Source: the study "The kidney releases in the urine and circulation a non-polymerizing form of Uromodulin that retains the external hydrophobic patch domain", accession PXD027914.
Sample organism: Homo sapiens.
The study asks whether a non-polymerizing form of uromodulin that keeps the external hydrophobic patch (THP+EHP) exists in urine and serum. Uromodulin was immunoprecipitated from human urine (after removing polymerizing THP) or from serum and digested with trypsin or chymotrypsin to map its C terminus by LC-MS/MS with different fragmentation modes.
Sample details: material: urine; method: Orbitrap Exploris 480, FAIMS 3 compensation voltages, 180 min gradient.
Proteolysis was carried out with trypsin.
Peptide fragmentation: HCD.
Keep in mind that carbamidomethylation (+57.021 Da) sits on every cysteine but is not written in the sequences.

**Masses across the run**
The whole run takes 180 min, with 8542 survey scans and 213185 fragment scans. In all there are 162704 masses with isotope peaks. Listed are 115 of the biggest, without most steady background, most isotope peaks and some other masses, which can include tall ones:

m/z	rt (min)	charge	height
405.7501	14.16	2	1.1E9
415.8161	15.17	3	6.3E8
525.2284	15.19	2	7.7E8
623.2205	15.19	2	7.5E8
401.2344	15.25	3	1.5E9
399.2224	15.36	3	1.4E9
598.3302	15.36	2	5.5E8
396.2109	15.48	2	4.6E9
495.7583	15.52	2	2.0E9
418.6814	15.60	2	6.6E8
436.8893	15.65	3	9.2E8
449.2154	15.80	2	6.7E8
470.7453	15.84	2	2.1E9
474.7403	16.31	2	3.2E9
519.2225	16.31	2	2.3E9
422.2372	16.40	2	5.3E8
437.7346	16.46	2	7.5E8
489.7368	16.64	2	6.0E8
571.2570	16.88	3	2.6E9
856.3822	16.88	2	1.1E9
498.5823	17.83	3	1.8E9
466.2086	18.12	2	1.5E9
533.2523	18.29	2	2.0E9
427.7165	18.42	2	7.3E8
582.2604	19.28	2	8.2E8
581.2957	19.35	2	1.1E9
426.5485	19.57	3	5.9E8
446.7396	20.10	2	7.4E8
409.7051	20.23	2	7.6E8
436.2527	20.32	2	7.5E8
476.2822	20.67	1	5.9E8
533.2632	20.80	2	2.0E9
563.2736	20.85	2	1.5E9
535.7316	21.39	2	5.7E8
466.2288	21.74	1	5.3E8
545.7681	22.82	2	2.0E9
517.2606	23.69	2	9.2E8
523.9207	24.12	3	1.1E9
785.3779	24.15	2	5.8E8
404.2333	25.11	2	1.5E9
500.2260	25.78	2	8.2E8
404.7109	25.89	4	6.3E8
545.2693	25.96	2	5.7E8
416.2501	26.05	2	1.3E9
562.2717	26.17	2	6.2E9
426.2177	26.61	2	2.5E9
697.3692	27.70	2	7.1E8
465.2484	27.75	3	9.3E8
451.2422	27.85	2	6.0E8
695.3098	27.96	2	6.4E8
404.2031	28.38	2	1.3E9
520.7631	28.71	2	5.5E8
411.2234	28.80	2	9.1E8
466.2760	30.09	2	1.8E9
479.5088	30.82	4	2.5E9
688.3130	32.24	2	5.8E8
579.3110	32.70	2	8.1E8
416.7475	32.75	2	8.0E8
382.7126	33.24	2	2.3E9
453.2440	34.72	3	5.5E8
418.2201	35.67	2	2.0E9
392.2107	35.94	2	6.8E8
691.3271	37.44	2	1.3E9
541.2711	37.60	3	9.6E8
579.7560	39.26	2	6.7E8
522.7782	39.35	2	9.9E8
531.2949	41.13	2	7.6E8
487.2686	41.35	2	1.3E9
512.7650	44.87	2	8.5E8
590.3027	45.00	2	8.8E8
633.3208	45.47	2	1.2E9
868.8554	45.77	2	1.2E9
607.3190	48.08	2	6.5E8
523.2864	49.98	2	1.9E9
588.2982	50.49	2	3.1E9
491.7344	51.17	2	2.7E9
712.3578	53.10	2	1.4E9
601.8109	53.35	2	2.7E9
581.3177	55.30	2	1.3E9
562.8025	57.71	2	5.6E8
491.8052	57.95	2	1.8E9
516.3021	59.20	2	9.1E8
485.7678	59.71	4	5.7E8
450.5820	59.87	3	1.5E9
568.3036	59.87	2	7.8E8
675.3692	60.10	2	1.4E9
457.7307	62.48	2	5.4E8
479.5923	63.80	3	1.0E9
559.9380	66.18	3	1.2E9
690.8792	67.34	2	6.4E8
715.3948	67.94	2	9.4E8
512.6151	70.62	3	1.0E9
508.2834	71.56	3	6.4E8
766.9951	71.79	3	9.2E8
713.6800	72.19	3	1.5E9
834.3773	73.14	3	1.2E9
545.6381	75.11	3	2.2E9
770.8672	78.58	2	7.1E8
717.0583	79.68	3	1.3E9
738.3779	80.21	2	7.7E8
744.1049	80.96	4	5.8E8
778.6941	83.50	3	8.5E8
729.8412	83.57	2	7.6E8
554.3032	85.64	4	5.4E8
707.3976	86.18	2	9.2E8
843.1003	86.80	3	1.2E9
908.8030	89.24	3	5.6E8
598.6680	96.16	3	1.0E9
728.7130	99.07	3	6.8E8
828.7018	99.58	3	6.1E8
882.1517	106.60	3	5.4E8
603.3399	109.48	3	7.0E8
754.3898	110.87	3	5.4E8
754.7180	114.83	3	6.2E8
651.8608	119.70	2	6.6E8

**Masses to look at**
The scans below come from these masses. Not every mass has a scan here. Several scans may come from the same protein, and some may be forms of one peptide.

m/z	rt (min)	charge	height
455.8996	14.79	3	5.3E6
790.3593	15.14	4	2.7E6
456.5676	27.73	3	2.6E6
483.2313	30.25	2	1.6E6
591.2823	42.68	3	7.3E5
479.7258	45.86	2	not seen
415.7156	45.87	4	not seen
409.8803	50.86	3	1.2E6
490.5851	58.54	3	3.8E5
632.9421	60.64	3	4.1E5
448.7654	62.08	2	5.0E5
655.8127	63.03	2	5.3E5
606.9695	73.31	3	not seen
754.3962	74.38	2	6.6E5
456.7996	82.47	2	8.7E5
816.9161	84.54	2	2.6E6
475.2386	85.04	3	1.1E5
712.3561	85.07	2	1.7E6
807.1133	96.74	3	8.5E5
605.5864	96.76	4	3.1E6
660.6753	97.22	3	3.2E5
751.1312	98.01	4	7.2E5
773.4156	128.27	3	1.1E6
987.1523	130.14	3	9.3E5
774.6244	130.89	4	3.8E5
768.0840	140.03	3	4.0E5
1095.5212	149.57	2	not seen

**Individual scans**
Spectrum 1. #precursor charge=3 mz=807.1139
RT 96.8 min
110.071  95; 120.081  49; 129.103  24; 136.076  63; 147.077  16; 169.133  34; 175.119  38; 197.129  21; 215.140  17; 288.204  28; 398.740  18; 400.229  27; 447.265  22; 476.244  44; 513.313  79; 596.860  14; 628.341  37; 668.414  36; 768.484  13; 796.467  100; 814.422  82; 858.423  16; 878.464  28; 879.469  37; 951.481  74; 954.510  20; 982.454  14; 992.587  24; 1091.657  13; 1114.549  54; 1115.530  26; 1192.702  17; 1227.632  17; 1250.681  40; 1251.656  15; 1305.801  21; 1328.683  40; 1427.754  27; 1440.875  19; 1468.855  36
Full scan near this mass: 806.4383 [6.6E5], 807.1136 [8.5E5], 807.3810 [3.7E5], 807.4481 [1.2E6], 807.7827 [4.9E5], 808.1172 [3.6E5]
Peak labels: 175.119 is y1 +R; 400.229 is y3 +PQ; 513.313 is y4 +L; 628.341 is y5 +D; 814.422 is y6 +W; 951.481 is y7 +H; 476.244 is y7^2+; 1114.549 is y8 +Y; 1227.632 is y9 +L; 1328.683 is y10 +T; 1427.754 is y11 +V; 954.510 is y16^2+; 668.414 is b6; 796.467 is b7 +Q; 398.740 is b7^2+; 447.265 is b8^2+ +P; 992.587 is b9 +V; 1091.657 is b10 +V; 1192.702 is b11 +T; 596.860 is b11^2+; 1305.801 is b12 +L; 1468.855 is b13 +Y; 169.133 is internal-PV-28; 197.129 is internal-PV; 215.140 is internal-TL; 110.071 is imm H; 136.076 is imm Y
Plausible peptides:
  LRELGVQPVVTLYHWDLPQR (secure)

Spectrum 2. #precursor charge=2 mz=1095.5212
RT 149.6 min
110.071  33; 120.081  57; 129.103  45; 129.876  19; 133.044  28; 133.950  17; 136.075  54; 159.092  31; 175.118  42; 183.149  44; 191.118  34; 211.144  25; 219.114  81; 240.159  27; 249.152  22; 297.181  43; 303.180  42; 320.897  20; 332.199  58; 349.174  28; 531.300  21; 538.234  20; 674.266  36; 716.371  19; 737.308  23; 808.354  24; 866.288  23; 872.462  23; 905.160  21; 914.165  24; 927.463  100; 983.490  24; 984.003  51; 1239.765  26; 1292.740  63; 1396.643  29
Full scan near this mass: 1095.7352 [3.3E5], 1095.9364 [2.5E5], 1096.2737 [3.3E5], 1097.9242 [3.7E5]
Peak labels: no assignments
Plausible peptides: not identified

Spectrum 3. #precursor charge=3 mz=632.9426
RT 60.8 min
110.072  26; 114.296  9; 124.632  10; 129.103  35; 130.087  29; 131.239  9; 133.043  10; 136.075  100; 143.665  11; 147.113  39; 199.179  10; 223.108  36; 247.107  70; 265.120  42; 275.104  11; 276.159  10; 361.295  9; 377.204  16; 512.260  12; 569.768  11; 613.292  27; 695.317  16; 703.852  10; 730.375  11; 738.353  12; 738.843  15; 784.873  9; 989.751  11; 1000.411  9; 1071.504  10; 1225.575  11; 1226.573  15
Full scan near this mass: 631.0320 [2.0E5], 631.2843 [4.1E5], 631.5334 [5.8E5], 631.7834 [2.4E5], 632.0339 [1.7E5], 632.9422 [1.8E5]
Peak labels: 147.113 is y1 +K; 276.159 is y2 +E; 377.204 is y3 +T; 512.260 is y8^2+; 569.768 is y9^2+ +D; 1225.575 is y10 +S; 613.292 is y10^2+; 129.103 is y1-18; 130.087 is y1-17; 730.375 is y6-17; 275.104 is b2-18; 265.120 is a2; 136.075 is imm Y; 1226.573 is y10 M+1
Plausible peptides:
  EYESYSDFERN[Deamidated]VTEK (probable)

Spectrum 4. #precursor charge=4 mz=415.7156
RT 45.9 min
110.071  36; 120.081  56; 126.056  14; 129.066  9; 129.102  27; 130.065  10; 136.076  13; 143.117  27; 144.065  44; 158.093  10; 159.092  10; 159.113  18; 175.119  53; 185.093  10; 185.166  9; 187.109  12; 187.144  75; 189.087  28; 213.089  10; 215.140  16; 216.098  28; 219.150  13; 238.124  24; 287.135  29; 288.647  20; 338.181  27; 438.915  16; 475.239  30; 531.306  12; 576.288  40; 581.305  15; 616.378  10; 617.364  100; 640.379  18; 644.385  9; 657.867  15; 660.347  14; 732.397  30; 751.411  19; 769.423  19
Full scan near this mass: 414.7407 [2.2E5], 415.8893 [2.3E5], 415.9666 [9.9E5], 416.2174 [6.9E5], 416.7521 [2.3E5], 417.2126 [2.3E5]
Peak labels: 175.119 is y1 +R; 338.181 is y2 +Y; 475.239 is y3 +H; 238.124 is y3^2+; 576.288 is y4 +T; 288.647 is y4^2+; 657.867 is y11^2+; 438.915 is y11^3+; 158.093 is y1-17; 189.087 is a2; 110.071 is imm H; 136.076 is imm Y
Plausible peptides:
  DTEALRELGVTHYR (probable)

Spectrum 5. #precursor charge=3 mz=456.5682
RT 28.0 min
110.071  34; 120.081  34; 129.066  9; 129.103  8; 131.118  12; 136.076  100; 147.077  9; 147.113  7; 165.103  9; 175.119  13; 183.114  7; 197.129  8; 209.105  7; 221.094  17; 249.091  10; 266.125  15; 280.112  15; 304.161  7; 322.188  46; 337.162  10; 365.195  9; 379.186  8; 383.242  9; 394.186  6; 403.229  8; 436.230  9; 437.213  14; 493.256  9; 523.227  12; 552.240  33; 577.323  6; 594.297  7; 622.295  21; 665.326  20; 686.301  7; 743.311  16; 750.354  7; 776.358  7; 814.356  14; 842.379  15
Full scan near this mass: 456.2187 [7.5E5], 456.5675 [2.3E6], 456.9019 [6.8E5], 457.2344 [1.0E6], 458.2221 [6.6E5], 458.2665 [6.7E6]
Peak labels: 147.113 is y1 +K; 383.242 is y3 +HV; 577.323 is y5 +GH; 129.103 is y1-18; 110.071 is imm H; 120.081 is imm F
Plausible peptides:
  LCFQELGHHVK (outside chance)

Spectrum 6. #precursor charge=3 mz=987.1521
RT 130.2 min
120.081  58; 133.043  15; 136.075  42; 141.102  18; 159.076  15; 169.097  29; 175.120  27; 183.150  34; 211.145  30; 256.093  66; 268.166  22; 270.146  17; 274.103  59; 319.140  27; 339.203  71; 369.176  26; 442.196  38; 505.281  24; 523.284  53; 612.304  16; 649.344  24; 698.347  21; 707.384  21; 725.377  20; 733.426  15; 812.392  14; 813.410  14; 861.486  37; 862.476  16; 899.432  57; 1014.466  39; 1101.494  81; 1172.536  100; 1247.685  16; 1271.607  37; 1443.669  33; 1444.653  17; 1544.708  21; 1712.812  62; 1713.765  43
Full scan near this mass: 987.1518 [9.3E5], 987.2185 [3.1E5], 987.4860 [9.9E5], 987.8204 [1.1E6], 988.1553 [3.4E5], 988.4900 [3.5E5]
Peak labels: 175.120 is y1 +R; 649.344 is y5; 812.392 is y6 +Y; 899.432 is y7 +S; 1014.466 is y8 +D; 1101.494 is y9 +S; 1172.536 is y10 +A; 1271.607 is y11 +V; 1443.669 is y13 +GD; 1544.708 is y14 +T; 1712.812 is y16 +PA; 274.103 is b3 +N[Deamidated]AS; 725.377 is b8; 1247.685 is b13; 256.093 is b3-18; 369.176 is b4-18; 707.384 is b8-18; 159.076 is a2; 141.102 is internal-AP-28; 169.097 is internal-AP; 183.150 is internal-LP-28; 211.145 is internal-LP; 268.166 is internal-PLG; 270.146 is internal-PAT; 339.203 is internal-PLQ; 442.196 is internal-PATGD; 120.081 is imm F; 136.075 is imm Y
Plausible peptides:
  N[Deamidated]ASLPLGAPSPLQPATGDVASDSYNNVFR (probable)

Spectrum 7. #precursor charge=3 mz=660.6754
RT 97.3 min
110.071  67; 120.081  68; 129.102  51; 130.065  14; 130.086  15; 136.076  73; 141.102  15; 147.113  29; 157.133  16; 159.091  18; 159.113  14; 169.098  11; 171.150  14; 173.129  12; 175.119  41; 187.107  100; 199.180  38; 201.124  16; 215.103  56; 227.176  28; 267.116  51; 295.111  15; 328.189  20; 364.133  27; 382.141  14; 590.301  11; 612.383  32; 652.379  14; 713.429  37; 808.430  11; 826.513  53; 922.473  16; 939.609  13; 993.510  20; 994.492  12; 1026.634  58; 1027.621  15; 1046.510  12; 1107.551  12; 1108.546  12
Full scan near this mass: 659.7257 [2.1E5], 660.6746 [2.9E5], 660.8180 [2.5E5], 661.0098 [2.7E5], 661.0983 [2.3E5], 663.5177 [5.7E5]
Peak labels: 147.113 is y1 +K; 922.473 is y8; 993.510 is y9 +A; 1107.551 is y10 +N; 215.103 is b2 +DV; 328.189 is b3 +I; 129.102 is y1-18; 130.086 is y1-17; 187.107 is a2; 120.081 is imm F; 1108.546 is y10 M+1
Plausible peptides:
  DVILLGDFNADCASLTKK (probable)

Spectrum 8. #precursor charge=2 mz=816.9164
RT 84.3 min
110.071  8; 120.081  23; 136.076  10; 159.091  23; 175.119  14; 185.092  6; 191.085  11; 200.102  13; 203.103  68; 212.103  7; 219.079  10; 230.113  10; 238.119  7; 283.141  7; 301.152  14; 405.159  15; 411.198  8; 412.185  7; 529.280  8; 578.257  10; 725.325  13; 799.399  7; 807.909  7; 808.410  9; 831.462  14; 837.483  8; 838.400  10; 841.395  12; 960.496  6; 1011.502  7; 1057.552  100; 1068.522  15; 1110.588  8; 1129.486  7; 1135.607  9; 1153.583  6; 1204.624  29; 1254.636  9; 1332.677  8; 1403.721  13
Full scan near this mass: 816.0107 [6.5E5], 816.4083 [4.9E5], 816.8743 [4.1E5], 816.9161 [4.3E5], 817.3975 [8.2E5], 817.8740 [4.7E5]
Peak labels: 175.119 is y1 +R; 1332.677 is y10; 1403.721 is y11 +A; 230.113 is b2 +QT; 301.152 is b3 +A; 578.257 is b5 +YN; 1057.552 is b9; 529.280 is b9^2+; 212.103 is b2-18; 283.141 is b3-18; 807.909 is prec-18^2+; 808.410 is prec-17^2+; 110.071 is imm H; 136.076 is imm Y; 159.091 is imm W
Plausible peptides:
  QTAYNKLHTWQSR (uncertain)

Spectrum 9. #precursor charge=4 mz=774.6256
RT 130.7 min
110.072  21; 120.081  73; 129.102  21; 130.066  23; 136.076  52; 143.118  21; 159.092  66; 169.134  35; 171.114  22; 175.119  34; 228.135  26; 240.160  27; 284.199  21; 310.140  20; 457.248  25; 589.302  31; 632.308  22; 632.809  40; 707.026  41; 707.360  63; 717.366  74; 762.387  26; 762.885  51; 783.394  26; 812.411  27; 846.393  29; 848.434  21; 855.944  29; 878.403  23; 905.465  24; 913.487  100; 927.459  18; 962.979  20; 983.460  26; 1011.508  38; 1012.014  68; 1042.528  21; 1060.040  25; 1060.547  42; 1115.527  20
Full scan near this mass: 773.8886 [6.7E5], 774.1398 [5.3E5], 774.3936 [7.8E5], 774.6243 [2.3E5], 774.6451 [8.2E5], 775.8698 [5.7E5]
Peak labels: 175.119 is y1 +R; 846.393 is y7; 983.460 is y8 +H; 1115.527 is b9; 762.885 is b13-18^2+; 848.434 is b15-17^2+; 905.465 is b16-18^2+; 962.979 is b17-18^2+; 110.072 is imm H; 120.081 is imm F; 136.076 is imm Y
Plausible peptides:
  FKYGDLPMYIISNGIDDGLHAEDDQLR (uncertain)

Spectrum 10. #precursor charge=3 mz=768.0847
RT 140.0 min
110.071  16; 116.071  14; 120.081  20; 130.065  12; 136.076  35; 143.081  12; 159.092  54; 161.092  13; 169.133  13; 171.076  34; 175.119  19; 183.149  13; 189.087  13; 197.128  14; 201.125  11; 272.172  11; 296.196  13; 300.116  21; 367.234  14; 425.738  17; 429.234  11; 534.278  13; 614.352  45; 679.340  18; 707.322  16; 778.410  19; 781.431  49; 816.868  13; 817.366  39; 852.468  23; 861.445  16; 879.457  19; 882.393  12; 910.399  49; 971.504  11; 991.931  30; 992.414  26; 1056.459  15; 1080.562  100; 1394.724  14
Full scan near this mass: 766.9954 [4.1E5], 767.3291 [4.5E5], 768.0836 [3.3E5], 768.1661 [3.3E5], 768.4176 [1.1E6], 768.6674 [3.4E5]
Peak labels: 175.119 is y1 +R; 272.172 is y2 +P; 781.431 is y7; 852.468 is y8 +A; 1080.562 is y10 +PM; 429.234 is b4; 296.196 is internal-PVV; 367.234 is internal-PVVA; 159.092 is imm W
Plausible peptides:
  VN[Deamidated]ITPVVALWQPMAPNQGLPR (probable)

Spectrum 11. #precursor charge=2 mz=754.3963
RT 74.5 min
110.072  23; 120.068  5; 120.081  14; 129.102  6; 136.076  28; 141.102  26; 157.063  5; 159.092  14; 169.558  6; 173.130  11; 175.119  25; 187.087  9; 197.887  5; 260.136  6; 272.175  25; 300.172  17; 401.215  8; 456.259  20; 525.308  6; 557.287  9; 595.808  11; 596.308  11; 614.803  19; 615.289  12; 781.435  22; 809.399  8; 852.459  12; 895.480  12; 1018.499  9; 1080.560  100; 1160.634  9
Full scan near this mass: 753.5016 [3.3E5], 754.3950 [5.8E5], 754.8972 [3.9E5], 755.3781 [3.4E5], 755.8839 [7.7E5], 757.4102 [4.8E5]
Against scan 10, the neutral mass is about 794.45 Da lighter. The peaks in common include scan 10's y1, y2, y7, y8 and y10.
Peak labels: 175.119 is y1 +R; 272.175 is y2 +P; 781.435 is y7; 852.459 is y8 +A; 1080.560 is y10 +PM; 300.172 is b2 +LW; 596.308 is y11-17^2+; 159.092 is imm W
Plausible peptides:
  LWQPMAPNQGLPR (secure)

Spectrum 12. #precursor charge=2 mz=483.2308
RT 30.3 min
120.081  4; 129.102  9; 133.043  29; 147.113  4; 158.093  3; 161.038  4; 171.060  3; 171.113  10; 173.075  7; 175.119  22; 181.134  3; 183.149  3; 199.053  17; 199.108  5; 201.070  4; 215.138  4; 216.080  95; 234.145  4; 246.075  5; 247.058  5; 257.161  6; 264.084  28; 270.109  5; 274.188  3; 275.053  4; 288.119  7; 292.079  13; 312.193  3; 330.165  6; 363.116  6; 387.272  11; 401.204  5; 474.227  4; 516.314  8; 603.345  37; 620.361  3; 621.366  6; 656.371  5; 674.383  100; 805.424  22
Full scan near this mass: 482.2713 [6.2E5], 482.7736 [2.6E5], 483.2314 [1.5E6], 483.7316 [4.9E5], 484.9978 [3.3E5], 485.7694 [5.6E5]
Peak labels: 175.119 is y1 +R; 274.188 is y2 +V; 387.272 is y3 +L; 516.314 is y4 +E; 603.345 is y5 +S; 674.383 is y6 +A; 805.424 is y7 +M; 292.079 is b2 +CM; 363.116 is b3 +A; 158.093 is y1-17; 257.161 is y2-17; 656.371 is y6-18; 133.043 is a1; 264.084 is a2; 474.227 is prec-18^2+; 270.109 is internal-ASE-18; 288.119 is internal-ASE; 330.165 is internal-SEL; 401.204 is internal-ASEL
Plausible peptides:
  CMASELVR (secure)

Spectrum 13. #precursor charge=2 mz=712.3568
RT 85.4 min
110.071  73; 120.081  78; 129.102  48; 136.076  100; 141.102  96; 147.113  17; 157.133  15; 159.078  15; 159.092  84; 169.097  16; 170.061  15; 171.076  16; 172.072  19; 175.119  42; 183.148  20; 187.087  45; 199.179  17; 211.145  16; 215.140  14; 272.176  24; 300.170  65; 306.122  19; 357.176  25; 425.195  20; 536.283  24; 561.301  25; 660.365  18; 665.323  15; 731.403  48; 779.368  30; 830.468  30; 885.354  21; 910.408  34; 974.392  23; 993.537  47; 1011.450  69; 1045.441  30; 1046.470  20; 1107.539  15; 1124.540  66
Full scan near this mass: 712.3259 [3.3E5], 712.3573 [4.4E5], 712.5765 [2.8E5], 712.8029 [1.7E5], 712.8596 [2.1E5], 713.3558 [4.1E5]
Peak labels: 175.119 is y1 +R; 536.283 is y4 +PYT; 665.323 is y5 +E; 779.368 is y6 +N; 910.408 is y7 +M; 1011.450 is y8 +T; 1124.540 is y9 +I; 300.170 is b2 +LW; 272.176 is a2; 136.076 is imm Y; 159.092 is imm W
Plausible peptides:
  LWITMNEPYTR (secure)

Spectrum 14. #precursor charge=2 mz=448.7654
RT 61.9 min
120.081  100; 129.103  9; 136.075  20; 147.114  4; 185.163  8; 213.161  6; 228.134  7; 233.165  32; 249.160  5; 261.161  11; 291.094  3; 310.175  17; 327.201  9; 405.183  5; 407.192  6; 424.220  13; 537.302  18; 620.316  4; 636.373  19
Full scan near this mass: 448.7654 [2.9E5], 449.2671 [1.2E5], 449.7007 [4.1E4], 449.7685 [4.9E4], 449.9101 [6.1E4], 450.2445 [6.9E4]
Peak labels: 147.114 is y1 +K; 310.175 is y2 +Y; 424.220 is y3 +N; 537.302 is y4 +L; 636.373 is y5 +V; 261.161 is b2 +FL; 129.103 is y1-18; 407.192 is y3-17; 233.165 is a2; 185.163 is internal-LV-28; 213.161 is internal-LV; 228.134 is internal-LN; 327.201 is internal-VLN; 120.081 is imm F; 136.075 is imm Y
Plausible peptides:
  FLVLNYK (probable)

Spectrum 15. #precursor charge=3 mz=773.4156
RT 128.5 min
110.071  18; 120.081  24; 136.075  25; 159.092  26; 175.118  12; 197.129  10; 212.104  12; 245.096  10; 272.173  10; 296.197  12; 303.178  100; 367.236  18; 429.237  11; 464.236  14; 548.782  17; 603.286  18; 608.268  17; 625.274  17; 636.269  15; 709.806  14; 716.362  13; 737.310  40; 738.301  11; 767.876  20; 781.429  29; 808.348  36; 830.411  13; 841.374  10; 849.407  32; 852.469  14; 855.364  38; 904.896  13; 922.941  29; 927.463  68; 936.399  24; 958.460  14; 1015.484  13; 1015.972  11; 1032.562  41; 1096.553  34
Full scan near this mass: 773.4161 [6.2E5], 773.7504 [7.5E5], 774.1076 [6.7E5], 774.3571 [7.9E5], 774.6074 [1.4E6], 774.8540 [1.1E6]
Compared with scan 10, the neutral mass is about 15.99 Da heavier. Recurring here: that scan's b4, y1, y2, y7 and y8. Moved by the same mass: scan 10's y10 to 1096.553.
Peak labels: 175.118 is y1 +R; 272.173 is y2 +P; 781.429 is y7; 852.469 is y8 +A; 1096.553 is y10 +PM[Oxidation]; 548.782 is y10^2+; 429.237 is b4; 1032.562 is y10-64; 159.092 is imm W
Plausible peptides:
  VN[Deamidated]ITPVVALWQPM[Oxidation]APNQGLPR (favoured)

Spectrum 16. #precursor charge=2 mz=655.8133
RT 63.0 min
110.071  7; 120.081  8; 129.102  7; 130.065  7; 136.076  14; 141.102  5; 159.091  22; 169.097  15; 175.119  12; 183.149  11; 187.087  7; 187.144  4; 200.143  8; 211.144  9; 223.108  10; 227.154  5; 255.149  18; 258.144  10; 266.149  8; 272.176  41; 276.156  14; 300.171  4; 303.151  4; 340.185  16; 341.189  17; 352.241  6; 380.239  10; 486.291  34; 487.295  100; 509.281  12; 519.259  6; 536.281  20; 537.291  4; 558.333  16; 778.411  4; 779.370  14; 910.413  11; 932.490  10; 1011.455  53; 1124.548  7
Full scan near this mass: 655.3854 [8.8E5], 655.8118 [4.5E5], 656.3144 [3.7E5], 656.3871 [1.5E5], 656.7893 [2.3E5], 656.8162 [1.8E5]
Relative to scan 13, this peptide measures about 113.09 Da lighter. The peaks in common include that scan's y1, y4, y6, y7, y8 and y9.
Peak labels: 175.119 is y1 +R; 536.281 is y4 +PYT; 779.370 is y6 +NE; 910.413 is y7 +M; 1011.455 is y8 +T; 1124.548 is y9 +I; 300.171 is b2 +WI; 519.259 is y4-17; 272.176 is a2; 136.076 is imm Y; 159.091 is imm W
Plausible peptides:
  WITMNEPYTR (secure)

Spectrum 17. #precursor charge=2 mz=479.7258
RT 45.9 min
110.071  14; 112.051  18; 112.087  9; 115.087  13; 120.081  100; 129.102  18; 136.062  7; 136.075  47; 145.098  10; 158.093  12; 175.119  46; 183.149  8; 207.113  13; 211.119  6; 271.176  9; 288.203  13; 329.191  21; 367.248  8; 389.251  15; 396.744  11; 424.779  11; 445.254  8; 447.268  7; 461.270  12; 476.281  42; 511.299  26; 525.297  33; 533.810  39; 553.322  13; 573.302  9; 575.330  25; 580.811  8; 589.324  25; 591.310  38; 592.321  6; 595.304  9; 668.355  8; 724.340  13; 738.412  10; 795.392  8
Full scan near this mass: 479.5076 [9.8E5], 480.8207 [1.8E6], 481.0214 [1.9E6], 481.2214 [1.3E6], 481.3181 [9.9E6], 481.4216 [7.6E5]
Peak labels: 175.119 is y1 +R; 595.304 is y4 +LCF; 724.340 is y5 +E; 795.392 is y6 +A; 158.093 is y1-17; 207.113 is a2; 112.087 is imm R-17; 120.081 is imm F; 136.075 is imm Y
Plausible peptides:
  YAELCFR (favoured)

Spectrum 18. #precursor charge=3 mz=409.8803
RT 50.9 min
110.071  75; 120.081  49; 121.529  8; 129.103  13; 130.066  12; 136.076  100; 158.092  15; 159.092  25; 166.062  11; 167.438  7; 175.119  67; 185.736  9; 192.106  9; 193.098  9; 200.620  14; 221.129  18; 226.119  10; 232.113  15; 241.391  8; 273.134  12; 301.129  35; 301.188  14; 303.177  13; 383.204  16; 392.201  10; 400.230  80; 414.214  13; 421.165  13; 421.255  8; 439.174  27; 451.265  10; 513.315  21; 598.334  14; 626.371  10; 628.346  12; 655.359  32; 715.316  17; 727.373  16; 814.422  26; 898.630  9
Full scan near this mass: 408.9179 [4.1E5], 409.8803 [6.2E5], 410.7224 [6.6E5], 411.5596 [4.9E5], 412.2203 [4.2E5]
Compared with scan 1, the neutral mass is about 1191.70 Da lighter. Shared peaks include that scan's y1, y3, y4, y5 and y6.
Peak labels: 175.119 is y1 +R; 303.177 is y2 +Q; 400.230 is y3 +P; 200.620 is y3^2+; 513.315 is y4 +L; 628.346 is y5 +D; 814.422 is y6 +W; 414.214 is b3 +LYH; 715.316 is b5 +WD; 158.092 is y1-17; 383.204 is y3-17; 192.106 is y3-17^2+; 226.119 is internal-PQ; 273.134 is internal-YH-28; 301.129 is internal-YH; 439.174 is internal-HWD; 110.071 is imm H; 136.076 is imm Y; 159.092 is imm W
Plausible peptides:
  LYHWDLPQR (secure)

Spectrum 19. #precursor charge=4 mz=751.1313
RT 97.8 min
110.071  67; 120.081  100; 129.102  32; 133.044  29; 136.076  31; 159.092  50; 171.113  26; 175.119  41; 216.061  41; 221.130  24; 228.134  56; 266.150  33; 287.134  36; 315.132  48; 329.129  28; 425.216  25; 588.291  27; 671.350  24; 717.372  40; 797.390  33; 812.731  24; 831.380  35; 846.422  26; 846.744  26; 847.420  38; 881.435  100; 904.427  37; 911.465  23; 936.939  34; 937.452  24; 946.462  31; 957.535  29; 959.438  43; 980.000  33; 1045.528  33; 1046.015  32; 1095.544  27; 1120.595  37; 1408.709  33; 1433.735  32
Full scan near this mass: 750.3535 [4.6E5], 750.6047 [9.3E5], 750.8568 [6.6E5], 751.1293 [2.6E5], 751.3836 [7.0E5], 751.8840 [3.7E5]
Peak labels: 175.119 is y1 +R; 846.422 is y7; 1433.735 is y12; 717.372 is y12^2+; 797.390 is y13^2+ +C; 881.435 is y15^2+ +PA; 1095.544 is y18^2+ +WIE; 287.134 is y2-17; 936.939 is y16-18^2+; 937.452 is y16-17^2+; 315.132 is internal-QAD; 329.129 is internal-PAC; 120.081 is imm F; 133.044 is imm C(cam); 159.092 is imm W
Plausible peptides:
  ISIALQADWIEPACPFSQKDKEVAER (uncertain)

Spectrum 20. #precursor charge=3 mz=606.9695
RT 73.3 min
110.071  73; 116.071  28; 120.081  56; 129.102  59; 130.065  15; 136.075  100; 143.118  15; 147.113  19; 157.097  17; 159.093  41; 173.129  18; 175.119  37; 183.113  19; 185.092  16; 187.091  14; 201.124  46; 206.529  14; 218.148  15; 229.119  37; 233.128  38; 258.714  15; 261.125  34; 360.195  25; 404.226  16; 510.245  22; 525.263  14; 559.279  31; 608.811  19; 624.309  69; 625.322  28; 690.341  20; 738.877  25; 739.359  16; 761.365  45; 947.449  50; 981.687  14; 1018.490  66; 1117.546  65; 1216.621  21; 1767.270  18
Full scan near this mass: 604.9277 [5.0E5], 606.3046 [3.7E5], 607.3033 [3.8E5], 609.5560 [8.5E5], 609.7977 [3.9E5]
Peak labels: 175.119 is y1 +R; 404.226 is y4 +ATG; 624.309 is y6 +GY; 761.365 is y7 +H; 947.449 is y8 +W; 1018.490 is y9 +A; 1117.546 is y10 +V; 559.279 is y10^2+; 1216.621 is y11 +V; 608.811 is y11^2+; 690.341 is y12^2+ +Y; 738.877 is y13^2+ +P; 229.119 is b2 +ID; 201.124 is a2; 233.128 is internal-PY-28; 261.125 is internal-PY; 110.071 is imm H; 136.075 is imm Y; 159.093 is imm W
Plausible peptides:
  IDNPYVVAWHGYATGR (secure)

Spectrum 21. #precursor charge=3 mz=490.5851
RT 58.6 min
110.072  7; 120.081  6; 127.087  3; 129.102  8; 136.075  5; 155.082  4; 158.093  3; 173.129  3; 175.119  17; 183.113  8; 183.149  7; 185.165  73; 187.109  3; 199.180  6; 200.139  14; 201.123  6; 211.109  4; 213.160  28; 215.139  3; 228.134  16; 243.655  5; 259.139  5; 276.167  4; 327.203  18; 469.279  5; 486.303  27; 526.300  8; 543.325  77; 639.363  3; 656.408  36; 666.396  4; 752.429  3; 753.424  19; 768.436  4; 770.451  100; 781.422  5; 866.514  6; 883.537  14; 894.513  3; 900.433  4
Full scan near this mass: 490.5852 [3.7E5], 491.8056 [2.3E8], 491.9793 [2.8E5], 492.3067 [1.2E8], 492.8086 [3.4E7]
Peak labels: 175.119 is y1 +R; 900.433 is y7; 158.093 is y1-17; 211.109 is b2-18; 201.123 is a2; 110.072 is imm H
Plausible peptides:
  LDVLETDCHVLR (outside chance)

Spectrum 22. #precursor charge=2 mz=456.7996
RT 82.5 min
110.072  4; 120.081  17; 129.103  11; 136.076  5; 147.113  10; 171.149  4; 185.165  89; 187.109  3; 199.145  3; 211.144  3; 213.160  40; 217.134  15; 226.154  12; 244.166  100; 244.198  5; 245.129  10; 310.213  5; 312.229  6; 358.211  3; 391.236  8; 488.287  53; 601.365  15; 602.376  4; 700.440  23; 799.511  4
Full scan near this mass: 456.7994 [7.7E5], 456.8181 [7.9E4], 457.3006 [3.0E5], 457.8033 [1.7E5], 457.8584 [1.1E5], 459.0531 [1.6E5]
Peak labels: 147.113 is y1 +K; 244.166 is y2 +P; 391.236 is y3 +F; 488.287 is y4 +P; 601.365 is y5 +L; 700.440 is y6 +V; 799.511 is y7 +V; 213.160 is b2 +LV; 312.229 is b3 +V; 129.103 is y1-18; 226.154 is y2-18; 185.165 is a2; 171.149 is internal-VV-28; 199.145 is internal-VV; 211.144 is internal-LP; 217.134 is internal-PF-28; 245.129 is internal-PF; 310.213 is internal-VLP; 358.211 is internal-LPF; 120.081 is imm F
Plausible peptides:
  LVVLPFPK (secure)

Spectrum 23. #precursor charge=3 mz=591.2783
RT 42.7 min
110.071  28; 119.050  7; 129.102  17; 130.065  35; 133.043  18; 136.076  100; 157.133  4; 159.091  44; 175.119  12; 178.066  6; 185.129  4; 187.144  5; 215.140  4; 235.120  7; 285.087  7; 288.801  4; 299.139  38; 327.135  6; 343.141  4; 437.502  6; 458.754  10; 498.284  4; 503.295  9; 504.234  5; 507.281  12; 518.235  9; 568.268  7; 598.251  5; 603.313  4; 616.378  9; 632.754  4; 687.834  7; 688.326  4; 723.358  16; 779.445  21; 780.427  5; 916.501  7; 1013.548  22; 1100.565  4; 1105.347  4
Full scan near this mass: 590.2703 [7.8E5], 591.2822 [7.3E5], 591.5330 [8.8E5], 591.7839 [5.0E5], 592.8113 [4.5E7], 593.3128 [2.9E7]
Peak labels: 175.119 is y1 +R; 503.295 is y4 +LNT; 616.378 is y5 +I; 779.445 is y6 +Y; 916.501 is y7 +H; 458.754 is y7^2+; 1013.548 is y8 +P; 507.281 is y8^2+; 687.834 is y12^2+; 723.358 is y13^2+ +A; 327.135 is b2 +YY; 299.139 is a2; 235.120 is internal-PH; 110.071 is imm H; 133.043 is imm C(cam); 136.076 is imm Y
Plausible peptides:
  YYAGGCSPHYILNTR (secure)

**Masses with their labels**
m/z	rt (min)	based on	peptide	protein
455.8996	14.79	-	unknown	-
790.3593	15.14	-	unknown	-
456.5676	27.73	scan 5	LCFQELGHHVK (only a guess)	KL, if the peptide is right
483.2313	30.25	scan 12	CMASELVR	KL
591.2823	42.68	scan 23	YYAGGCSPHYILNTR	C8B
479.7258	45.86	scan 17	YAELCFR (uncertain)	KL, if the peptide is right
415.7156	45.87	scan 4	DTEALRELGVTHYR	KL
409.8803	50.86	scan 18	LYHWDLPQR	KL
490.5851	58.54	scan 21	LDVLETDCHVLR (only a guess)	FETUB, if the peptide is right
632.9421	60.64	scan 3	EYESYSDFERN[Deamidated]VTEK	C8B
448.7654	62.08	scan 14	FLVLNYK	PTGR2
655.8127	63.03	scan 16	WITMNEPYTR	KL
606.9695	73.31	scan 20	IDNPYVVAWHGYATGR	KL
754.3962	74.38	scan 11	LWQPMAPNQGLPR	KL
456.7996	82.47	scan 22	LVVLPFPK	FETUB
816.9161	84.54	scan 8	QTAYNKLHTWQSR (only a guess)	GTF2H1, if the peptide is right
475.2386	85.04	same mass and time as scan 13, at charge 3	LWITMNEPYTR	KL
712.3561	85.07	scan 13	LWITMNEPYTR	KL
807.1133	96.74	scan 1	LRELGVQPVVTLYHWDLPQR	KL
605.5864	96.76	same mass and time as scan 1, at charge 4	LRELGVQPVVTLYHWDLPQR	KL
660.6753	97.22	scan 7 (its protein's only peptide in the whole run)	DVILLGDFNADCASLTKK	DNASE1L1 (rests on one peptide)
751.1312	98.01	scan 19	ISIALQADWIEPACPFSQKDKEVAER (uncertain)	KL, if the peptide is right
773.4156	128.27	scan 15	VN[Deamidated]ITPVVALWQPM[Oxidation]APNQGLPR (uncertain)	KL, if the peptide is right
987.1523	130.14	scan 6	N[Deamidated]ASLPLGAPSPLQPATGDVASDSYNNVFR	KL
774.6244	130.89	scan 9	FKYGDLPMYIISNGIDDGLHAEDDQLR (uncertain)	KL, if the peptide is right
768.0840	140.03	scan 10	VN[Deamidated]ITPVVALWQPMAPNQGLPR	KL
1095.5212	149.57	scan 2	unknown	-

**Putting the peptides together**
- Scans 1, 4, 6, 10, 11, 12, 13, 16, 18 and 20: 10 peptides of Klotho (KL, Q9UEF7). These scans cover residues 106-148, 180-199, 237-252, 621-649 and 683-693 of its 1012 residues. Scans 5, 9, 15, 17 and 19 may belong here too.
- Scans 3 and 23: 2 peptides of Complement component C8 beta chain (C8B, P07358). These scans cover residues 195-209 and 233-247 of its 591 residues.